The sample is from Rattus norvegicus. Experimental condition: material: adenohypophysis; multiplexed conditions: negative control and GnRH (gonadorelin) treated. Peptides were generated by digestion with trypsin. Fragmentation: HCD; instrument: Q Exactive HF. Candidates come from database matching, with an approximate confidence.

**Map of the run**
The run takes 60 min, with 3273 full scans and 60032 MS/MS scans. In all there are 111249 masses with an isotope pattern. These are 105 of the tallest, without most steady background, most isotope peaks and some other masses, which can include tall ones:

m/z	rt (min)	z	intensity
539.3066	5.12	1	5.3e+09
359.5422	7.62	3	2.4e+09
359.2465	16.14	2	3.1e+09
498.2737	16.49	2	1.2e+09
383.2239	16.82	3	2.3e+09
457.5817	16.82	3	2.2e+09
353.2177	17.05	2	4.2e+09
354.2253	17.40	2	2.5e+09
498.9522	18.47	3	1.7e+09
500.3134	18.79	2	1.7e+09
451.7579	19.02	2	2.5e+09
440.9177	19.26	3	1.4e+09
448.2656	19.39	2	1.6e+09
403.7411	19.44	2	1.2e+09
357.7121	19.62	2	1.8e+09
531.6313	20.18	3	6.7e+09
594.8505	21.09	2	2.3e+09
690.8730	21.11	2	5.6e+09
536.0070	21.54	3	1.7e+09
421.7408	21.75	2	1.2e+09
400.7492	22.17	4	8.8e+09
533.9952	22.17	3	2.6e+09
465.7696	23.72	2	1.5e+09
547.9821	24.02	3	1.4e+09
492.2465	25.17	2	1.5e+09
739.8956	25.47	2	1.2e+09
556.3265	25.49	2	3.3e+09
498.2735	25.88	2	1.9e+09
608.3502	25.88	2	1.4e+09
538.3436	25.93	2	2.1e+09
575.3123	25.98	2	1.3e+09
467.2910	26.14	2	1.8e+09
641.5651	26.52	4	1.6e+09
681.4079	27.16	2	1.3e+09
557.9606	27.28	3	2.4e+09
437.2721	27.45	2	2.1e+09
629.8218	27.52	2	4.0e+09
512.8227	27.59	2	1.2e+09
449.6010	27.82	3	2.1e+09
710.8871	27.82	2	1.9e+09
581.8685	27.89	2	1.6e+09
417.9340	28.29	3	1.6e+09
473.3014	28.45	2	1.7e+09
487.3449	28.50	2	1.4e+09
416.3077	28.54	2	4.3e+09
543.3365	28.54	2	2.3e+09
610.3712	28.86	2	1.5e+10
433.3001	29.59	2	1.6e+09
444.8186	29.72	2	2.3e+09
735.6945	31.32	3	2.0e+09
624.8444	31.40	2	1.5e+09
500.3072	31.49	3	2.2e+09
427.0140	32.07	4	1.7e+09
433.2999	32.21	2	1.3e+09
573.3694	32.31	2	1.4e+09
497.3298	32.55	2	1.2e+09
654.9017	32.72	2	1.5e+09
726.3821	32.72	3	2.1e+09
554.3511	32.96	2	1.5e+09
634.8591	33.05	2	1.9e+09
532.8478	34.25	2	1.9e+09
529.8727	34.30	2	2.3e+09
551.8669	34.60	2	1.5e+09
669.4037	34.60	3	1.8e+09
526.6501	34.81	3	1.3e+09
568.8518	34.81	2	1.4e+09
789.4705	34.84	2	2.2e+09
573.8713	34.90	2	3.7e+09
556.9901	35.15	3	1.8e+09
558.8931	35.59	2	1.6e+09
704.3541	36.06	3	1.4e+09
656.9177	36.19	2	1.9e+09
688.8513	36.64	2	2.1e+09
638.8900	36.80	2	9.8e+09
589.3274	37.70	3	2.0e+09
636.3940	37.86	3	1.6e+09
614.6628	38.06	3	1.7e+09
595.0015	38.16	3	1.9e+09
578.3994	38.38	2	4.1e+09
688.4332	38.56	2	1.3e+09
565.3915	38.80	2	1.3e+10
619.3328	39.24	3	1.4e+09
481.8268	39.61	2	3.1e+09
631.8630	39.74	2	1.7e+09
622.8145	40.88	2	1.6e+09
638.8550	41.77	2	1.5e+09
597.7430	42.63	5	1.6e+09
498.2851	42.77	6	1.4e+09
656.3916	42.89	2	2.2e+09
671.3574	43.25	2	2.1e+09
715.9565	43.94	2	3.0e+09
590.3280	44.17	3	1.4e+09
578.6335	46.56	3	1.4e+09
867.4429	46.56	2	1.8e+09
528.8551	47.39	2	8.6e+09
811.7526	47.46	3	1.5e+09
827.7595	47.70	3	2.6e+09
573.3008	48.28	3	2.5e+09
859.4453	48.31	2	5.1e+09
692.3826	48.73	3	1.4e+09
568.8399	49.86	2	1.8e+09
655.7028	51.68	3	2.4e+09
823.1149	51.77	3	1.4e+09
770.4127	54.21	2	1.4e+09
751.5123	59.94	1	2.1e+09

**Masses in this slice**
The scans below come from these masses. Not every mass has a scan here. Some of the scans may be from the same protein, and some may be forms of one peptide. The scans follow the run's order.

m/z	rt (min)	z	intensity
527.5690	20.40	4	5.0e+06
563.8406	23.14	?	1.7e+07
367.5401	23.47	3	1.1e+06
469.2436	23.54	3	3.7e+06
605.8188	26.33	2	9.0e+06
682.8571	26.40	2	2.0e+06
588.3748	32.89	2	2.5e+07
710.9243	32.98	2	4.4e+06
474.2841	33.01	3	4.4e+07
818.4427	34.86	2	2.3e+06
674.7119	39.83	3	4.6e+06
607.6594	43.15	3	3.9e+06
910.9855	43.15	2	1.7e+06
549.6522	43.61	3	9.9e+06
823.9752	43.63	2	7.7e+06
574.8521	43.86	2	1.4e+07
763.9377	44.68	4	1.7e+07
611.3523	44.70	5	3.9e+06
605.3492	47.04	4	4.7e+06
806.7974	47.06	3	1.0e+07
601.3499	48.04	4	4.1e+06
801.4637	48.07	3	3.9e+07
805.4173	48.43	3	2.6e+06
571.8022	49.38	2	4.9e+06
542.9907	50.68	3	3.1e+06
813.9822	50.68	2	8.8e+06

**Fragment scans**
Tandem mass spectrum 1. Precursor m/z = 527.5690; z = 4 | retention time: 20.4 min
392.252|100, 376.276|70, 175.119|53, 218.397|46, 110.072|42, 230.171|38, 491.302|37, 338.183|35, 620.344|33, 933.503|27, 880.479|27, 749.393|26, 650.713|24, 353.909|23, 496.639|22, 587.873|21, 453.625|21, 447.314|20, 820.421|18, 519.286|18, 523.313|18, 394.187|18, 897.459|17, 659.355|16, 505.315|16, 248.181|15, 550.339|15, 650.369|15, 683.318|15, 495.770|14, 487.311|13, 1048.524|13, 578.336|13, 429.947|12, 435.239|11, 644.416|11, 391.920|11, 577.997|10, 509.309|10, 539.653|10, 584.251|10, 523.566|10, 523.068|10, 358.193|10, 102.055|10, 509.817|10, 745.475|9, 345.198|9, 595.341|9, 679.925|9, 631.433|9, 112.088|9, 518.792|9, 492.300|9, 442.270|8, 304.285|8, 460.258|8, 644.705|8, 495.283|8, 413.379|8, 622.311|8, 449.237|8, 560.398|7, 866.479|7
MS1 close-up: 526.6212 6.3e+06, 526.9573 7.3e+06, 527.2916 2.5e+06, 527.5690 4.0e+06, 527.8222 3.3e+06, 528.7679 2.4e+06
Identified fragments: 376.276: y1 +K[+229.1629], 491.302: y2 +D, 620.344: y3 +E, 749.393: y4 +E, 820.421: y5 +A, 933.503: y6 +I, 1048.524: y7 +D, 353.909: b3+++ +[+229.1629]-K[+229.1629]K[+229.1629]D, 587.873: b4++ +D, 392.252: b4+++, 644.416: b5++ +I, 429.947: b5+++, 679.925: b6++ +A, 453.625: b6+++, 496.639: b7+++ +E, 539.653: b8+++ +E, 866.479: b9++ +D, 577.997: b9+++, 523.068: prec-H2O++++, 523.313: prec-NH3++++, 102.055: immonium E, 230.171: whole tag, 523.566: prec-NH3++++ M+1, 578.336: b9+++ M+1
Candidates, best first:
  [+229.1629]-K[+229.1629]K[+229.1629]DDIAEEDK[+229.1629] | 99%

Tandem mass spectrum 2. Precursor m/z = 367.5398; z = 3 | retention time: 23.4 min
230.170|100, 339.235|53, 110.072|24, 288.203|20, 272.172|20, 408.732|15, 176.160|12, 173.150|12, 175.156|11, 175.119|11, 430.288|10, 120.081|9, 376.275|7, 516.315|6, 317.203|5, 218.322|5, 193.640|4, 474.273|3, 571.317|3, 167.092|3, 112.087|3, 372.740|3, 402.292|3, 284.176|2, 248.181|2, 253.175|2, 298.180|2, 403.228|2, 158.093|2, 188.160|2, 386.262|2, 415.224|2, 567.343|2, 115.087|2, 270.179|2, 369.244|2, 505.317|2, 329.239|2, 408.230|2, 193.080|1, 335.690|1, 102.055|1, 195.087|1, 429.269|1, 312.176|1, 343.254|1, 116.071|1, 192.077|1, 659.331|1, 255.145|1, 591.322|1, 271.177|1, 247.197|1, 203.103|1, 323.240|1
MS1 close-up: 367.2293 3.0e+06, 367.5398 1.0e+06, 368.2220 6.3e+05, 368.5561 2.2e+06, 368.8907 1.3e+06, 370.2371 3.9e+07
Identified fragments: 175.119: y1 +R, 272.172: y2 +P, 317.203: b1 +[+229.1629]-S, 430.288: b2 +L, 567.343: b3 +H, 284.176: b3++, 415.224: b5++ +FD, 158.093: y1-NH3, 255.145: y2-NH3, 402.292: a2, 110.072: immonium H, 112.087: immonium R-NH3, 120.081: immonium F, 230.170: whole tag
Candidates, best first:
  [+229.1629]-SLHFDPR | 80%
  [+229.1629]-SGSRPDPR | 10%

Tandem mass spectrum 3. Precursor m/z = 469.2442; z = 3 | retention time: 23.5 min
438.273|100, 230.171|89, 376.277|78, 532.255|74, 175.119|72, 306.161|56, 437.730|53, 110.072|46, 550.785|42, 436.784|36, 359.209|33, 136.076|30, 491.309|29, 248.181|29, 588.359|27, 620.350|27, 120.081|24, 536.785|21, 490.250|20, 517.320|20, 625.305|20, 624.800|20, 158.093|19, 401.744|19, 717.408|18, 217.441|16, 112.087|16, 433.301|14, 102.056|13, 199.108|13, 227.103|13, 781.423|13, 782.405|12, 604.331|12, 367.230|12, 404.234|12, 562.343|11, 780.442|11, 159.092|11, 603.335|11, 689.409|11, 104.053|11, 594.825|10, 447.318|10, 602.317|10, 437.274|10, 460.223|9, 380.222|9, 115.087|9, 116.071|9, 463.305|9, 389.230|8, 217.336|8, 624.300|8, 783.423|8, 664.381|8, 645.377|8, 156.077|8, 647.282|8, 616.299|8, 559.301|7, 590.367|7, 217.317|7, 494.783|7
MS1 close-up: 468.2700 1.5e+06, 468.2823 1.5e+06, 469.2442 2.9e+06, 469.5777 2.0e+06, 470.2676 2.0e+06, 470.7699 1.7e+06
Identified fragments: 175.119: y1 +R, 306.161: y2 +M, 532.255: y4 +PE, 647.282: y5 +D, 359.209: b1 +[+229.1629]-E, 490.250: b2 +M, 603.335: b3 +L, 380.222: b4++ +R, 437.730: b5++ +D, 550.785: b7++ +PE, 616.299: b8++ +M, 158.093: y1-NH3, 102.056: immonium E, 104.053: immonium M, 112.087: immonium R-NH3, 230.171: whole tag
Candidates, best first:
  [+229.1629]-EMLRDPEMR | 99%

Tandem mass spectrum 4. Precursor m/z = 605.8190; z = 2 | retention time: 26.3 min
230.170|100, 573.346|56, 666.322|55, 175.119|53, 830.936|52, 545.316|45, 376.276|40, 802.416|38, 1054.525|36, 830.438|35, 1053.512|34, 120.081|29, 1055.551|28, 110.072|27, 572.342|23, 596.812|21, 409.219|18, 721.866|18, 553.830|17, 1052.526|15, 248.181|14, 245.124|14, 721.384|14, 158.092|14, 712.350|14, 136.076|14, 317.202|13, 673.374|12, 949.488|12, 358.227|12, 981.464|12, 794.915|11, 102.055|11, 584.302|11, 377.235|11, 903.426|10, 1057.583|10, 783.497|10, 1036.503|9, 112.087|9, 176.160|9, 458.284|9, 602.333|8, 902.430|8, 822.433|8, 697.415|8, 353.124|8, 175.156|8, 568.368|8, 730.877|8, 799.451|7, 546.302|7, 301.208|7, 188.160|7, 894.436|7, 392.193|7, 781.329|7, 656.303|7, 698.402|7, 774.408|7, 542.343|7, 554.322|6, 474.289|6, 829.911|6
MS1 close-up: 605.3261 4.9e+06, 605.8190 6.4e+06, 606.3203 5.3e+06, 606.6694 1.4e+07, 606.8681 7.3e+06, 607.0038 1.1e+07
Identified fragments: 175.119: y1 +R, 409.219: y3 +FS, 666.322: y6 +GAE, 894.436: y8 +LD, 317.202: b1 +[+229.1629]-S, 545.316: b3 +LD, 602.333: b4 +G, 673.374: b5 +A, 802.416: b6 +E, 949.488: b7 +F, 1036.503: b8 +S, 158.092: y1-NH3, 245.124: y2-NH3, 392.193: y3-NH3, 596.812: prec-H2O++, 102.055: immonium E, 112.087: immonium R-NH3, 120.081: immonium F, 230.170: whole tag
Candidates, best first:
  [+229.1629]-SLDGAEFSR | 99%

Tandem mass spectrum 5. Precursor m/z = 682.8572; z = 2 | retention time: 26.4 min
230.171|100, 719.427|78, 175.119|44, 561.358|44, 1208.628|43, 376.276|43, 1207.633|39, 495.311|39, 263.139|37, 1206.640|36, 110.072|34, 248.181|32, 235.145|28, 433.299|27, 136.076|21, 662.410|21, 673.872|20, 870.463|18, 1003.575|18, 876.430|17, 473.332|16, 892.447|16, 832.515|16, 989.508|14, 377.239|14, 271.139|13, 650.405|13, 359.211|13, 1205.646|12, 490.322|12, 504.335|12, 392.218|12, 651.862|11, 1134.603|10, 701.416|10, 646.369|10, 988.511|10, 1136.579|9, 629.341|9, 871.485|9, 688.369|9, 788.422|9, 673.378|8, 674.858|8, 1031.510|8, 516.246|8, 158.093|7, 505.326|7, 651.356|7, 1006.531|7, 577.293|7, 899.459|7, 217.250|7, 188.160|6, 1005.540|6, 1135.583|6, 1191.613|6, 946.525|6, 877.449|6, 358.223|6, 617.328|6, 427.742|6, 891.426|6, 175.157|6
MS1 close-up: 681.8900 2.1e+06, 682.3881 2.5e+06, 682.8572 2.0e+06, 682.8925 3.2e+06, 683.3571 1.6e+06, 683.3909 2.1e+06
Identified fragments: 175.119: y1 +R, 577.293: y5, 891.426: y9, 673.378: b5, 788.422: b6 +D, 158.093: y1-NH3, 899.459: b7-H2O, 230.171: whole tag
Candidates, best first:
  [+229.1629]-MLGAADESSVR | 50%

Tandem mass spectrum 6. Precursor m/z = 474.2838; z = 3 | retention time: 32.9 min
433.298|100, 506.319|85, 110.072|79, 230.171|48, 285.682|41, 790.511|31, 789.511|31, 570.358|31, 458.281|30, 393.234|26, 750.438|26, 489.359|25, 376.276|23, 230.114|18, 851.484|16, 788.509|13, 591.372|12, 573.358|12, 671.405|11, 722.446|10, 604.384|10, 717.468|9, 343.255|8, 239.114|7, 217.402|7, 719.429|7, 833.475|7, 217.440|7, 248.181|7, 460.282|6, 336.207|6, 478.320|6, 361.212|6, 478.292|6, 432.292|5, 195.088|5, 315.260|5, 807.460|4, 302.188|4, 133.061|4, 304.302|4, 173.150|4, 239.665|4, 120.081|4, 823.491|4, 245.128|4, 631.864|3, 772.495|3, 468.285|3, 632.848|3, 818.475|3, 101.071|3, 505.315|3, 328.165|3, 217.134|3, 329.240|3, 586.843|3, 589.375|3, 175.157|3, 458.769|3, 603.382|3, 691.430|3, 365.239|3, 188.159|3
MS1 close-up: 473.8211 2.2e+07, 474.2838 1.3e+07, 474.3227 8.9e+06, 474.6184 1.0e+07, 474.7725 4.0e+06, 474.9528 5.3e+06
Identified fragments: 376.276: y1 +K[+229.1629], 433.298: y2 +G, 570.358: y3 +H, 285.682: y3++, 671.405: y4 +T, 336.207: y4++, 818.475: y5 +F, 393.234: b1 +[+229.1629]-Y, 506.319: b2 +I, 750.438: b4 +PF, 851.484: b5 +T, 833.475: b5-H2O, 365.239: a1, 478.320: a2, 722.446: a4, 823.491: a5, 468.285: prec-H2O+++, 195.088: internal HG, 217.134: internal PF-CO, 239.114: internal TH, 245.128: internal PF, 110.072: immonium H, 120.081: immonium F, 230.171: whole tag
Candidates, best first:
  [+229.1629]-YIPFTHGK[+229.1629] | 99%

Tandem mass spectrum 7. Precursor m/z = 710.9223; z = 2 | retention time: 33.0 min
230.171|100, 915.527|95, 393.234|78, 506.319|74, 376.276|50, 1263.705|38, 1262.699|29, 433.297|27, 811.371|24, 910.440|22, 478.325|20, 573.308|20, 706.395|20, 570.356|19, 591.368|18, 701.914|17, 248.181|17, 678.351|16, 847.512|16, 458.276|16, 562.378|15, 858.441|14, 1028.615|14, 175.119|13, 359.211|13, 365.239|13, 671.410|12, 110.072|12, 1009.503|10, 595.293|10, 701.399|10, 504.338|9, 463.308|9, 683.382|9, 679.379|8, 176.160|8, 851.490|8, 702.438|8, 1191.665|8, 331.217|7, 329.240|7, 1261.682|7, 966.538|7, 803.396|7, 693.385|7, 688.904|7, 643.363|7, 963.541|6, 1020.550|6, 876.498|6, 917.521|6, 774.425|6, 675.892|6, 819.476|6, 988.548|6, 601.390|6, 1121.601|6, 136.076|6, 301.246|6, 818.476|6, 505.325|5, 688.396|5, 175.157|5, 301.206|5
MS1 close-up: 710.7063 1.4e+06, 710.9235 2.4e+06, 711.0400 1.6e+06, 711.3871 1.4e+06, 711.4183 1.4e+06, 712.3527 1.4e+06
The same neutral mass as scan 6, at another charge and at about the same time. Recurring here: scan 6's b1, b2, b5, y1, y2, y3, y4 and y5.
Identified fragments: 376.276: y1 +K[+229.1629], 433.297: y2 +G, 570.356: y3 +H, 671.410: y4 +T, 818.476: y5 +F, 915.527: y6 +P, 1028.615: y7 +I, 393.234: b1 +[+229.1629]-Y, 506.319: b2 +I, 851.490: b5 +PFT, 988.548: b6 +H, 365.239: a1, 478.325: a2, 701.914: prec-H2O++, 110.072: immonium H, 136.076: immonium Y, 230.171: whole tag
Candidates, best first:
  [+229.1629]-YIPFTHGK[+229.1629] | 99%
Probable second peptide in the scan: [+229.1629]-EVDGLDVSK[+229.1629]/2 at m/z 710.41, with 463.308: y2, 562.378: y3, 573.308: b3, 847.512: y6, 858.441: b6

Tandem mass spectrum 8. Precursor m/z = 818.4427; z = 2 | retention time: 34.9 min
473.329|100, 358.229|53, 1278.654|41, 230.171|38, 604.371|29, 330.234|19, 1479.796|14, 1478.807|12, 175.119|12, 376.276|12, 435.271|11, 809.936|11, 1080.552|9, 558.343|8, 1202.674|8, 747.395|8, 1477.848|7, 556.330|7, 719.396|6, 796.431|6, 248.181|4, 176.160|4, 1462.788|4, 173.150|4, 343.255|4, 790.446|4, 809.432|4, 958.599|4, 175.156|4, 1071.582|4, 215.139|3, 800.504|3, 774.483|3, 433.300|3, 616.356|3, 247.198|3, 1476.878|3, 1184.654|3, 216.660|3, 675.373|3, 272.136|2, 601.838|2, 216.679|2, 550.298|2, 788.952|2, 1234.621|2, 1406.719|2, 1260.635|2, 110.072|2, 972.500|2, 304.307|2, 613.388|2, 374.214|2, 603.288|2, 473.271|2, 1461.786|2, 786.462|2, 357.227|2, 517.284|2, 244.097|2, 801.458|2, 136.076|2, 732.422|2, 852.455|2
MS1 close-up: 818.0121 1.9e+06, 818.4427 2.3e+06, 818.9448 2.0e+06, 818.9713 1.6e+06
Identified fragments: 175.119: y1 +R, 852.455: y7, 1080.552: y9 +PM, 1278.654: y11 +PT, 358.229: b1 +[+229.1629]-Q, 556.330: b3 +PT, 972.500: b7, 1071.582: b8 +V, 1184.654: b9 +L, 272.136: y2-NH3, 374.214: y6-H2O++, 1260.635: y11-H2O, 330.234: a1, 809.432: prec-H2O++, 809.936: prec-NH3++, 136.076: immonium Y, 230.171: whole tag
Candidates, best first:
  [+229.1629]-QPTPMSTVLYNR | 99%

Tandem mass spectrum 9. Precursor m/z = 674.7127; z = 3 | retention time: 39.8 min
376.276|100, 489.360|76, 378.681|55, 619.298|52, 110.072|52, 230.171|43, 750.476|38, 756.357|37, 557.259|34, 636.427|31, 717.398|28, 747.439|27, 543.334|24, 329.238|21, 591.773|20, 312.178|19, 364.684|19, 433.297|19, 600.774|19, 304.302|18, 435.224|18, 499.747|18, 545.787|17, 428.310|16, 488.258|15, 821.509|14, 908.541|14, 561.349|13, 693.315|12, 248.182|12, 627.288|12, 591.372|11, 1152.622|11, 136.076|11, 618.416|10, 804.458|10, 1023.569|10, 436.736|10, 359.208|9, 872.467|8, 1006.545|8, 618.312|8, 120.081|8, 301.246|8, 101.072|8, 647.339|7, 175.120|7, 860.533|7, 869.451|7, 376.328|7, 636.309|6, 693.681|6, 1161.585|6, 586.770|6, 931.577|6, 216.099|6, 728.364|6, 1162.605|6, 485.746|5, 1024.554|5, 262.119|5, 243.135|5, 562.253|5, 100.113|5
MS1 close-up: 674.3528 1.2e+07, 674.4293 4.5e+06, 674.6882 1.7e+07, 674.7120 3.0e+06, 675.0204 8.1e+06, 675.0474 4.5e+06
Identified fragments: 376.276: y1 +K[+229.1629], 489.360: y2 +L, 747.439: y4 +EE, 860.533: y5 +I, 931.577: y6 +A, 717.398: b5, 1161.585: b10, 101.072: immonium Q, 230.171: whole tag
Candidates, best first:
  [+229.1629]-TESAVSSQAAIEELK[+229.1629] at M+1 | 75%

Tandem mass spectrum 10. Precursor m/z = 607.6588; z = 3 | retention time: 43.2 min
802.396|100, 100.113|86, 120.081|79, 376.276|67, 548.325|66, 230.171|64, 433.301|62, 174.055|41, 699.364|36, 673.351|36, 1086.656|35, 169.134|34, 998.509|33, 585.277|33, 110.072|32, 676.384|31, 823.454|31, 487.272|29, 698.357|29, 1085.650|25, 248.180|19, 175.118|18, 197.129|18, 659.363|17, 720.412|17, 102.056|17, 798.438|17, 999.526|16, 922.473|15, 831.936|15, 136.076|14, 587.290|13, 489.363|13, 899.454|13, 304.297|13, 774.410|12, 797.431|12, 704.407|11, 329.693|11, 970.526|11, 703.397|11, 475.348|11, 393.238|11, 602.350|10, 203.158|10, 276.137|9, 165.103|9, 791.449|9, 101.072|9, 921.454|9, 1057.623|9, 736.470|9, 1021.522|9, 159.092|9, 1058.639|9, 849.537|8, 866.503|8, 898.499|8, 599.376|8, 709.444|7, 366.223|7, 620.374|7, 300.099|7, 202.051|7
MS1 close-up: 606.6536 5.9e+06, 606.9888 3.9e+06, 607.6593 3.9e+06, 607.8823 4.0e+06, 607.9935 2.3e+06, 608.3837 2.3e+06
Identified fragments: 376.276: y1 +K[+229.1629], 433.301: y2 +G, 548.325: y3 +D, 676.384: y4 +Q, 823.454: y5 +F, 487.272: b2 +[+229.1629]-EQ, 673.351: b3 +W, 802.396: b4 +E, 899.454: b5 +P, 998.509: b6 +V, 659.363: y4-NH3, 329.693: y4-H2O++, 970.526: a6, 169.134: internal PV-CO, 197.129: internal PV, 276.137: internal FQ, 101.072: immonium Q, 102.056: immonium E, 120.081: immonium F, 159.092: immonium W, 230.171: whole tag
Candidates, best first:
  [+229.1629]-EQWEPVFQDGK[+229.1629] | 99%

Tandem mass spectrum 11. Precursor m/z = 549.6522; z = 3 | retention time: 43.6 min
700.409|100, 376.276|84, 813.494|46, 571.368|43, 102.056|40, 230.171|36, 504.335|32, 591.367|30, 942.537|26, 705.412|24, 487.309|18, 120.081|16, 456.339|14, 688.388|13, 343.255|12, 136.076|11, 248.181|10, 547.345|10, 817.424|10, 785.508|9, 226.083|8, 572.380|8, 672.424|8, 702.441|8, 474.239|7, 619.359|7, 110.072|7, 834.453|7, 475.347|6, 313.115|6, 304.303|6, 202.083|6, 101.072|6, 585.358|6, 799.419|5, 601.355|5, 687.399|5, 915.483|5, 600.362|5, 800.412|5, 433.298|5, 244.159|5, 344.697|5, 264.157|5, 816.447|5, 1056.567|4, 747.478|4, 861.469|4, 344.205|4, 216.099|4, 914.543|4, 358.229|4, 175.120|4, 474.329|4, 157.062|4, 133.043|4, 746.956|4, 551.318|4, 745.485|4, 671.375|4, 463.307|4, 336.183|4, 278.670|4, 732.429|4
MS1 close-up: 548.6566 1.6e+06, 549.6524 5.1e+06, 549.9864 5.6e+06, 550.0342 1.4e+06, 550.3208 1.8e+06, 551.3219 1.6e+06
Identified fragments: 376.276: y1 +K[+229.1629], 504.335: y2 +Q, 591.367: y3 +S, 705.412: y4 +N, 834.453: y5 +E, 343.255: b1 +[+229.1629]-L, 456.339: b2 +I, 571.368: b3 +D, 700.409: b4 +E, 813.494: b5 +L, 942.537: b6 +E, 487.309: y2-NH3, 244.159: y2-NH3++, 687.399: y4-H2O, 688.388: y4-NH3, 344.205: y4-H2O++, 344.697: y4-NH3++, 816.447: y5-H2O, 817.424: y5-NH3, 914.543: a6, 202.083: internal NS, 216.099: internal SQ, 101.072: immonium Q, 102.056: immonium E, 230.171: whole tag
Candidates, best first:
  [+229.1629]-LIDELENSQK[+229.1629] | 99%

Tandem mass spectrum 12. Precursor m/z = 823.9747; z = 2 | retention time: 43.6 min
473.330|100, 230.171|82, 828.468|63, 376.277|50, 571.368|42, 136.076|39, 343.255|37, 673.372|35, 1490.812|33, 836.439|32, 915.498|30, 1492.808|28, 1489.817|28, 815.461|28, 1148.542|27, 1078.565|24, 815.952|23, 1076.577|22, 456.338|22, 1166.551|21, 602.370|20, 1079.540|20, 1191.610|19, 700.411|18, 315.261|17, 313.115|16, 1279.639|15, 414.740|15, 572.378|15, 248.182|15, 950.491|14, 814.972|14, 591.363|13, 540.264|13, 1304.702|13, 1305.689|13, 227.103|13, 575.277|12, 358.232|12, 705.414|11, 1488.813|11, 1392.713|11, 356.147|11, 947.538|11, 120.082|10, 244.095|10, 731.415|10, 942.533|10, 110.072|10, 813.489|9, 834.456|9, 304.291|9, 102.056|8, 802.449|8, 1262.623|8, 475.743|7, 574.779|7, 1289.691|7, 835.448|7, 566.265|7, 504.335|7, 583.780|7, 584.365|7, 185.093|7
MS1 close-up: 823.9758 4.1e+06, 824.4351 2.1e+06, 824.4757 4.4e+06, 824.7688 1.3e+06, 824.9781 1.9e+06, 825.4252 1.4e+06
The same neutral mass as scan 11, in a different charge state and at about the same time. Shared peaks include that scan's b4, b5, b6, y1, y2, y3, y4 and y5.
Identified fragments: 376.277: y1 +K[+229.1629], 504.335: y2 +Q, 591.363: y3 +S, 705.414: y4 +N, 834.456: y5 +E, 947.538: y6 +L, 1076.577: y7 +E, 1191.610: y8 +D, 1304.702: y9 +I, 343.255: b1 +[+229.1629]-L, 456.338: b2 +I, 571.368: b3 +D, 700.411: b4 +E, 813.489: b5 +L, 942.533: b6 +E, 315.261: a1, 814.972: prec-H2O++, 815.461: prec-NH3++, 102.056: immonium E, 230.171: whole tag
Candidates, best first:
  [+229.1629]-LIDELENSQK[+229.1629] | 99%
Probable second peptide in the scan: [+229.1629]-VTNEYNESLLYSPEEPK[+229.1629]/3 at m/z 824.10, with 473.330: y2, 602.370: y3, 673.372: b4, 731.415: y4, 828.468: y5, 836.439: b5, 915.498: y6, 1078.565: y7, 1166.551: b8, 1279.639: b9

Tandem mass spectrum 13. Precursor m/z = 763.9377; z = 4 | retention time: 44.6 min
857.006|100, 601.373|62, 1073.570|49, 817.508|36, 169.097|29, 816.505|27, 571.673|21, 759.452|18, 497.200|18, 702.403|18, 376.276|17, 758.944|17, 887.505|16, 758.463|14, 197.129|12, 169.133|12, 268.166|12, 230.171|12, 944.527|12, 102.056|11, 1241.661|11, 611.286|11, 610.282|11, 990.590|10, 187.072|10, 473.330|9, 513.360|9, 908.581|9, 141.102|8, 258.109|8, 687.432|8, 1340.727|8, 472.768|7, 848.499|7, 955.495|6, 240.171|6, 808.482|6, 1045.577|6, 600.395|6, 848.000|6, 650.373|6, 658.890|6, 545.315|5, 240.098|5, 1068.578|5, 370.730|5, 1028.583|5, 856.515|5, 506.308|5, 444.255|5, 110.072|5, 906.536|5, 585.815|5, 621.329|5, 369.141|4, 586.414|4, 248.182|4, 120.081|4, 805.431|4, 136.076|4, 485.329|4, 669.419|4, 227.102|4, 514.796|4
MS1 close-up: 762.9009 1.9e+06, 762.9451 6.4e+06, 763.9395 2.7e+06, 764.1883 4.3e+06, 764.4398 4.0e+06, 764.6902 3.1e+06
Identified fragments: 376.276: y1 +K[+229.1629], 586.414: y3 +PL, 908.581: y6 +PPQ, 601.373: y8++ +HR, 658.890: y9++ +N[+0.9840], 702.403: y10++ +S, 758.944: y11++ +L, 808.482: y12++ +V, 857.006: y13++ +P, 571.673: y13+++, 906.536: y14++ +V, 990.590: y16++ +PA, 513.360: b3 +[+229.1629]-GLL, 600.395: b4 +S, 687.432: b5 +S, 758.463: b6 +A, 887.505: b7 +E, 944.527: b8 +G, 1073.570: b9 +E, 1241.661: b11 +PA, 1340.727: b12 +V, 650.373: y9-NH3++, 848.000: y13-H2O++, 848.499: y13-NH3++, 669.419: b5-H2O, 1045.577: a9, 141.102: internal PA-CO, 169.097: internal PA, 169.133: internal VP-CO, 187.072: internal EG, 197.129: internal VP, 227.102: internal EP, 240.098: internal AEG-H2O, 258.109: internal AEG, 268.166: internal PAV, 102.056: immonium E, 110.072: immonium H, 230.171: whole tag, 759.452: y11++ M+1
Candidates, best first:
  [+229.1629]-GLLSSAEGEPAVPVLSN[+0.9840]HRPPQPLK[+229.1629] | 98%

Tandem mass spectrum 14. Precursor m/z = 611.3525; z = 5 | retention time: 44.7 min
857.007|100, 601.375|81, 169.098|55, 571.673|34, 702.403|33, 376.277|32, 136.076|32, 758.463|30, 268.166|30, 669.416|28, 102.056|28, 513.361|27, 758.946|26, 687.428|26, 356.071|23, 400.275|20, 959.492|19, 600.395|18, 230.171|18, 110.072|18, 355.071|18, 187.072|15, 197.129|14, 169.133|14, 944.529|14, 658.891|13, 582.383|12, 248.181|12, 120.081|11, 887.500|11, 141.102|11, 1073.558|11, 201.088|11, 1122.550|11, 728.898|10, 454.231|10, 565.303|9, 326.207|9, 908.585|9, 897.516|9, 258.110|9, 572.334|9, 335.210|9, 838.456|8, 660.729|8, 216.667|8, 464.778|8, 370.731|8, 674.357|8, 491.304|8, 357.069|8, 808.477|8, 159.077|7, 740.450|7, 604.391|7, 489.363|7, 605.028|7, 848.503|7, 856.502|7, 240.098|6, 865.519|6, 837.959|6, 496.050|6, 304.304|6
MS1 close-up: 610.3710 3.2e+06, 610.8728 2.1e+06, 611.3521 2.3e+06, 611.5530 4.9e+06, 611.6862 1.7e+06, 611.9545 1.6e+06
Same neutral mass as scan 13, at another charge and at about the same time. Recurring here: scan 13's y6, y8++, y9++, y10++, y11++, y12++, y13++ and y13+++.
Identified fragments: 376.277: y1 +K[+229.1629], 489.363: y2 +L, 908.585: y6, 601.375: y8++ +HR, 658.891: y9++ +N[+0.9840], 702.403: y10++ +S, 758.946: y11++ +L, 808.477: y12++ +V, 857.007: y13++ +P, 571.673: y13+++, 660.729: y16+++ +PAV, 400.275: b2 +[+229.1629]-GL, 513.361: b3 +L, 600.395: b4 +S, 687.428: b5 +S, 758.463: b6 +A, 887.500: b7 +E, 944.529: b8 +G, 1073.558: b9 +E, 848.503: y13-NH3++, 582.383: b4-H2O, 669.416: b5-H2O, 740.450: b6-H2O, 141.102: internal PA-CO, 159.077: internal SA, 169.098: internal PA, 169.133: internal VP-CO, 187.072: internal EG, 197.129: internal VP, 201.088: internal AE, 240.098: internal AEG-H2O, 258.110: internal AEG, 268.166: internal PAV, 102.056: immonium E, 110.072: immonium H, 230.171: whole tag
Candidates, best first:
  [+229.1629]-GLLSSAEGEPAVPVLSN[+0.9840]HRPPQPLK[+229.1629] | 99%

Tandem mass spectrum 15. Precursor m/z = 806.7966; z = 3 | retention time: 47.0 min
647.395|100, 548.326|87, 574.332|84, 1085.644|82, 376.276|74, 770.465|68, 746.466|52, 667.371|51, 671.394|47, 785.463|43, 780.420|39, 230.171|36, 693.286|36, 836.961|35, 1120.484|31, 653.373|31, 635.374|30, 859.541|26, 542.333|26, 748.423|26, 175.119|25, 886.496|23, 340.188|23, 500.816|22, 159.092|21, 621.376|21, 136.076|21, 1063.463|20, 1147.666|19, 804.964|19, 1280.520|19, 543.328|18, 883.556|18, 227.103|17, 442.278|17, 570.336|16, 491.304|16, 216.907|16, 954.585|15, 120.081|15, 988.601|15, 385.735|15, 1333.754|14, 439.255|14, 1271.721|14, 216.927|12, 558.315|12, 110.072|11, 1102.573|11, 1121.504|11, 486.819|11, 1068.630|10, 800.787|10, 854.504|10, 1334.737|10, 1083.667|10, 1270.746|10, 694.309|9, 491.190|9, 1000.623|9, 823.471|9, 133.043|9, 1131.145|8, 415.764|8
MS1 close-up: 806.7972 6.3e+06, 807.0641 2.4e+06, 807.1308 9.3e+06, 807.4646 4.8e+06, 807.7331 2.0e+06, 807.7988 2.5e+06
Identified fragments: 376.276: y1 +K[+229.1629], 491.304: y2 +D, 548.326: y3 +G, 647.395: y4 +V, 746.466: y5 +V, 859.541: y6 +L, 988.601: y7 +E, 1085.644: y8 +P, 543.328: y8++, 1271.721: y9 +W, 415.764: b3++ +[+229.1629]-K[+229.1629]NE, 1000.623: b5 +GL, 500.816: b5++, 1147.666: b6 +M[+15.9949], 574.332: b6++, 1333.754: b7 +W, 667.371: b7++, 780.420: b9++ +PE, 836.961: b10++ +L, 886.496: b11++ +V, 1068.630: y8-NH3, 1083.667: b6-CH4SO, 785.463: prec-CH4SO+++, 800.787: prec-H2O+++, 227.103: internal PE, 340.188: internal PEL, 439.255: internal PELV, 159.092: immonium W, 230.171: whole tag
Candidates, best first:
  [+229.1629]-K[+229.1629]NEGLM[+15.9949]WPELVVGDK[+229.1629] | 99%

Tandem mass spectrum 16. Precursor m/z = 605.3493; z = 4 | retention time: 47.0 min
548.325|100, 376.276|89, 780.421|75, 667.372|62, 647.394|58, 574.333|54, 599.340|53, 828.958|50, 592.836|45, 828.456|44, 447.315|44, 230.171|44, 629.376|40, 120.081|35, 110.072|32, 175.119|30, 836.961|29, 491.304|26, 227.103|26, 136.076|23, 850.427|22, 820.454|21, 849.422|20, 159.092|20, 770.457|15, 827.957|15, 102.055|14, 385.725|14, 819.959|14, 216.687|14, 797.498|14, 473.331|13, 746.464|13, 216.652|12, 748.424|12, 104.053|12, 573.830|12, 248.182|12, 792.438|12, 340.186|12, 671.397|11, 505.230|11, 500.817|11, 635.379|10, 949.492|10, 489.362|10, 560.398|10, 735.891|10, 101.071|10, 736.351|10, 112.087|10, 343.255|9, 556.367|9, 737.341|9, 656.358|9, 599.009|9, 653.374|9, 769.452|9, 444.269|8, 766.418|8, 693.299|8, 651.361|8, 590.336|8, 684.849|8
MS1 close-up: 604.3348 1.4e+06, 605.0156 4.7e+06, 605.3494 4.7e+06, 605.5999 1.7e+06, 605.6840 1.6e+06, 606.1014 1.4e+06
Same neutral mass as scan 15, at another charge and at about the same time. Shared peaks include scan 15's b7++, b9++, b10++, y1, y2, y3, y4 and y5.
Identified fragments: 376.276: y1 +K[+229.1629], 491.304: y2 +D, 548.325: y3 +G, 647.394: y4 +V, 746.464: y5 +V, 766.418: y11++, 444.269: b4++, 500.817: b5++ +L, 574.333: b6++ +M[+15.9949], 667.372: b7++ +W, 780.421: b9++ +PE, 836.961: b10++ +L, 827.957: b10-H2O++, 828.456: b10-NH3++, 227.103: internal PE, 340.186: internal PEL, 102.055: immonium E, 104.053: immonium M, 159.092: immonium W, 230.171: whole tag, 828.958: b10-NH3++ M+1
Candidates, best first:
  [+229.1629]-K[+229.1629]NEGLM[+15.9949]WPELVVGDK[+229.1629] | 99%

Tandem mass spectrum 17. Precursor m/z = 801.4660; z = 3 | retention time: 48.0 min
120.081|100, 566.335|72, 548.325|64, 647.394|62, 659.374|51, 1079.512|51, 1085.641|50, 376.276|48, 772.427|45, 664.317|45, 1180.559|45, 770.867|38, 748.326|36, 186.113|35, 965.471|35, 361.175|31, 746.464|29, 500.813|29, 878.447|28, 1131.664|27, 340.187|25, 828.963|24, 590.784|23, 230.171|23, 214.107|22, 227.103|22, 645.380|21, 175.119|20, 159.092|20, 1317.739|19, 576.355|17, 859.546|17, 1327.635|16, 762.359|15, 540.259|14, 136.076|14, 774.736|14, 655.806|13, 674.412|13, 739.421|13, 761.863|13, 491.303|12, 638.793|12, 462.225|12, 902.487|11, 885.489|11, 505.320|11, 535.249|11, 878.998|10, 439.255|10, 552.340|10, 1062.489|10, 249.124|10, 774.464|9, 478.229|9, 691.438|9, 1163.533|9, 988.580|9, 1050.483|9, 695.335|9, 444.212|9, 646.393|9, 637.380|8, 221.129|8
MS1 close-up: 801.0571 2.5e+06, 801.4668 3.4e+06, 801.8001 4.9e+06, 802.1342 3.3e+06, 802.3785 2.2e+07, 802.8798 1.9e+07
Compared with scan 15, the neutral mass is about 15.99 Da lighter. Recurring here: that scan's y1, y2, y3, y4, y5, y6, y7 and y8. Moved by the same mass, divided by the ion's charge: that scan's b6 to 1131.664, b6++ to 566.335, b7 to 1317.739, b7++ to 659.374, b9++ to 772.427.
Identified fragments: 376.276: y1 +K[+229.1629], 491.303: y2 +D, 548.325: y3 +G, 647.394: y4 +V, 746.464: y5 +V, 859.546: y6 +L, 988.580: y7 +E, 1085.641: y8 +P, 500.813: b5++, 1131.664: b6 +M, 566.335: b6++, 1317.739: b7 +W, 659.374: b7++, 772.427: b9++ +PE, 828.963: b10++ +L, 340.187: internal PEL, 439.255: internal PELV, 159.092: immonium W, 230.171: whole tag
Candidates, best first:
  [+229.1629]-K[+229.1629]NEGLMWPELVVGDK[+229.1629] | 99%

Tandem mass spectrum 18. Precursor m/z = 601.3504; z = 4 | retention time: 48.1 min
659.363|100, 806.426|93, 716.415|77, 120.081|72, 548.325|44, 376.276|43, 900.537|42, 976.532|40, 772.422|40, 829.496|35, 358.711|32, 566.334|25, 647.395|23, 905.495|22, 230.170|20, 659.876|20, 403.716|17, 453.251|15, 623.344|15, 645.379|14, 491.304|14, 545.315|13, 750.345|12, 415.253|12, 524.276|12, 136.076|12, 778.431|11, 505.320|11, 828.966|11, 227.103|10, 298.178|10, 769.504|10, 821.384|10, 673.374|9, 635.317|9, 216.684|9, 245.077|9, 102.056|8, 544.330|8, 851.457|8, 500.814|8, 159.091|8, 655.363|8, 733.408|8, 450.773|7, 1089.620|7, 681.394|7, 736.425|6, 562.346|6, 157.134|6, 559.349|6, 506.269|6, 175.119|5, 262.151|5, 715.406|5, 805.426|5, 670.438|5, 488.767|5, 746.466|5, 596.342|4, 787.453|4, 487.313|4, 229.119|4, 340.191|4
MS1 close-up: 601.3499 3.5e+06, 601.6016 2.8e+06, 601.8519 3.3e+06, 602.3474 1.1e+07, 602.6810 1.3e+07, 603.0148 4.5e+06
The same neutral mass as scan 17, in a different charge state and at about the same time. Shared peaks include that scan's b6++, b9++, b10++, y1, y2, y3, y4 and y5.
Identified fragments: 376.276: y1 +K[+229.1629], 491.304: y2 +D, 548.325: y3 +G, 647.395: y4 +V, 746.466: y5 +V, 851.457: y13++, 500.814: b5++, 566.334: b6++ +M, 772.422: b9++ +WPE, 828.966: b10++ +L, 778.431: y12-NH3++, 102.056: immonium E, 159.091: immonium W, 230.170: whole tag
Candidates, best first:
  [+229.1629]-K[+229.1629]NEGLMWPELVVGDK[+229.1629] | 99%

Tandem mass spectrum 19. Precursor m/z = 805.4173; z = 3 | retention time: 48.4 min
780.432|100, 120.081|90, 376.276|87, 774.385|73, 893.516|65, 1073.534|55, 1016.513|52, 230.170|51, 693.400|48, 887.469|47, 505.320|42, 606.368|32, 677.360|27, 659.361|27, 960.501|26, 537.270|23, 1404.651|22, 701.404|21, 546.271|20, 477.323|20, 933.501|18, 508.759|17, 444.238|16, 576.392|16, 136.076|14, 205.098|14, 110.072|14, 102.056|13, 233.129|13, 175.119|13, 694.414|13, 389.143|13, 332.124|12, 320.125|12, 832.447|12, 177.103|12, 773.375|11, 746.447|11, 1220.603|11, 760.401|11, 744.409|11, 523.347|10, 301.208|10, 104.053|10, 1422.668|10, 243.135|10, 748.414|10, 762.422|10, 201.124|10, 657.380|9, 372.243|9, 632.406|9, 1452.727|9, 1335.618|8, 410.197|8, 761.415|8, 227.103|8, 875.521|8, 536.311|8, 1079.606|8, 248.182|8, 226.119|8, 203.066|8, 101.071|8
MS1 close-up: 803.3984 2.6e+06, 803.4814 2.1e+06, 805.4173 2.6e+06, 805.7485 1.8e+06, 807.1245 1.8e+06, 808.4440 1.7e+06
Identified fragments: 376.276: y1 +K[+229.1629], 505.320: y2 +E, 606.368: y3 +T, 693.400: y4 +S, 780.432: y5 +S, 893.516: y6 +I, 546.271: b3 +[+229.1629]-SND, 659.361: b4 +I, 774.385: b5 +D, 887.469: b6 +L, 1016.513: b7 +E, 1073.534: b8 +G, 1220.603: b9 +F, 1335.618: b10 +D, 1422.668: b11 +S, 762.422: y5-H2O, 1404.651: b11-H2O, 177.103: internal GF-CO, 201.124: internal IS, 203.066: internal DS, 205.098: internal GF, 243.135: internal LE, 320.125: internal GFD, 102.056: immonium E, 120.081: immonium F, 230.170: whole tag
Candidates, best first:
  [+229.1629]-SNDIDLEGFDSVISSTEK[+229.1629] | 99%

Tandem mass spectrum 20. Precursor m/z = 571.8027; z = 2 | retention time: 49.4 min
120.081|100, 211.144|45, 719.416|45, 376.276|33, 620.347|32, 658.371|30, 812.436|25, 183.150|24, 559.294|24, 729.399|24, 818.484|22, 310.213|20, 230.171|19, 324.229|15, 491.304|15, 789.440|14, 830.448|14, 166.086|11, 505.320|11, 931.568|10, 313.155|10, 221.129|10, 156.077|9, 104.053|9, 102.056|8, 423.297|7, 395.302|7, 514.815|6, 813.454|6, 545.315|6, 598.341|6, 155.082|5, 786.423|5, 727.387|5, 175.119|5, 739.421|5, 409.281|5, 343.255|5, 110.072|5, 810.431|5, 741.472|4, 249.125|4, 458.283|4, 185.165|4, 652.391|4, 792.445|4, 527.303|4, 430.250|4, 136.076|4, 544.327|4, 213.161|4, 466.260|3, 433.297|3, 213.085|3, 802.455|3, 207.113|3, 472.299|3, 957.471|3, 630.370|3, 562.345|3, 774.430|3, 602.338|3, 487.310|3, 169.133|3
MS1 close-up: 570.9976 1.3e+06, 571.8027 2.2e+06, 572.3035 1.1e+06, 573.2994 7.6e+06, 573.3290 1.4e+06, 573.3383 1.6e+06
Identified fragments: 166.086: y1 +F, 313.155: y2 +F, 430.250: b2 +[+229.1629]-AE, 559.294: b3 +E, 729.399: b5 +VA, 830.448: b6 +T, 812.436: b6-H2O, 802.455: a6, 102.056: immonium E, 120.081: immonium F, 230.171: whole tag
Candidates, best first:
  [+229.1629]-AEEVATFF | 99%

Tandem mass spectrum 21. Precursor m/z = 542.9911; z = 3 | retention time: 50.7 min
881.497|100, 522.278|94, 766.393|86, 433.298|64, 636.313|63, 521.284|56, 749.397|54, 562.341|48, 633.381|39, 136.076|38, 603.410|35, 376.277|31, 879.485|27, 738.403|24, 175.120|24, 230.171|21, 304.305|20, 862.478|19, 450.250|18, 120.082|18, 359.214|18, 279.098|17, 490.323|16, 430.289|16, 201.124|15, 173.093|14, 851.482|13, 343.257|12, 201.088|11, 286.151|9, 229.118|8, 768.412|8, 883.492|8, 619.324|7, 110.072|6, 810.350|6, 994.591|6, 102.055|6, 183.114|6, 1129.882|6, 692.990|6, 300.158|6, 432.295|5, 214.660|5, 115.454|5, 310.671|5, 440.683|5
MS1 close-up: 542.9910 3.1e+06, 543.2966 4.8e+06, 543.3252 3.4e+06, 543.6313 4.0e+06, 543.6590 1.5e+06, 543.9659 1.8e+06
Identified fragments: 376.277: y1 +K[+229.1629], 433.298: y2 +G, 562.341: y3 +E, 633.381: y4 +A, 343.257: b1 +[+229.1629]-L, 490.323: b2 +F, 603.410: b3 +L, 881.497: b5 +YD, 994.591: b6 +I, 300.158: internal DIA, 102.055: immonium E, 120.082: immonium F, 136.076: immonium Y, 230.171: whole tag
Candidates, best first:
  [+229.1629]-LFLYDIAEGK[+229.1629] | 99%

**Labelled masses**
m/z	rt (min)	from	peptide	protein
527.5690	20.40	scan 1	[+229.1629]-K[+229.1629]K[+229.1629]DDIAEEDK[+229.1629]	Frg1-ps1
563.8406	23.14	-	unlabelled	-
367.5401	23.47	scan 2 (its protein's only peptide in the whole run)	[+229.1629]-SLHFDPR (uncertain)	Lrp2, if the peptide is right (rests on one peptide)
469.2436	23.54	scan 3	[+229.1629]-EMLRDPEMR	Cdc42bpa
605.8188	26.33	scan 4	[+229.1629]-SLDGAEFSR	Epb41l1
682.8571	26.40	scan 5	[+229.1629]-MLGAADESSVR (only a guess)	Kif21a, if the peptide is right
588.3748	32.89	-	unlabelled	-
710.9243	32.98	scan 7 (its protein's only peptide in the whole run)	[+229.1629]-YIPFTHGK[+229.1629]	Rer1 (rests on one peptide)
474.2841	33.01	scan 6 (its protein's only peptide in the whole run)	[+229.1629]-YIPFTHGK[+229.1629]	Rer1 (rests on one peptide)
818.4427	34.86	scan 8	[+229.1629]-QPTPMSTVLYNR	Nudcd1
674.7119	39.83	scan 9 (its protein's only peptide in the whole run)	[+229.1629]-TESAVSSQAAIEELK[+229.1629] at M+1 (uncertain)	Sh3kbp1, if the peptide is right (rests on one peptide)
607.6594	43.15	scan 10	[+229.1629]-EQWEPVFQDGK[+229.1629]	Frg1-ps1
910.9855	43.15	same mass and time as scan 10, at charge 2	[+229.1629]-EQWEPVFQDGK[+229.1629]	Frg1-ps1
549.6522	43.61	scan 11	[+229.1629]-LIDELENSQK[+229.1629]	Kif21a
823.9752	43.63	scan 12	[+229.1629]-LIDELENSQK[+229.1629]	Kif21a
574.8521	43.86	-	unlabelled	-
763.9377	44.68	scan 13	[+229.1629]-GLLSSAEGEPAVPVLSN[+0.9840]HRPPQPLK[+229.1629]	Ca1
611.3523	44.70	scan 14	[+229.1629]-GLLSSAEGEPAVPVLSN[+0.9840]HRPPQPLK[+229.1629]	Ca1
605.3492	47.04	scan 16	[+229.1629]-K[+229.1629]NEGLM[+15.9949]WPELVVGDK[+229.1629]	Nudcd1
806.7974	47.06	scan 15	[+229.1629]-K[+229.1629]NEGLM[+15.9949]WPELVVGDK[+229.1629]	Nudcd1
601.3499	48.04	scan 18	[+229.1629]-K[+229.1629]NEGLMWPELVVGDK[+229.1629]	Nudcd1
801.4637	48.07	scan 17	[+229.1629]-K[+229.1629]NEGLMWPELVVGDK[+229.1629]	Nudcd1
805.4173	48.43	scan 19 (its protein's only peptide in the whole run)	[+229.1629]-SNDIDLEGFDSVISSTEK[+229.1629]	Sh3kbp1 (rests on one peptide)
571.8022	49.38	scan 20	[+229.1629]-AEEVATFF	Top1
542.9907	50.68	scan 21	[+229.1629]-LFLYDIAEGK[+229.1629]	Cdc42bpa
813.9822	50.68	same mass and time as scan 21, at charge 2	[+229.1629]-LFLYDIAEGK[+229.1629]	Cdc42bpa

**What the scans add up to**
- Scans 1 and 10: 2 peptides of Protein FRG1 (Frg1-ps1, A0A8I6AIP8). These scans cover residues 136-146 and 190-199 of its 258 residues.
- Scans 3 and 21: 2 peptides of Serine/threonine-protein kinase MRCK alpha (Cdc42bpa, O54874). These scans cover residues 1113-1122 and 1559-1567 of its 1732 residues.
- Scans 8, 15, 16, 17 and 18: 2 peptides of NudC domain-containing protein 1 (Nudcd1, A0A9K3Y8F7). These scans cover residues 348-362 and 519-530 of its 580 residues.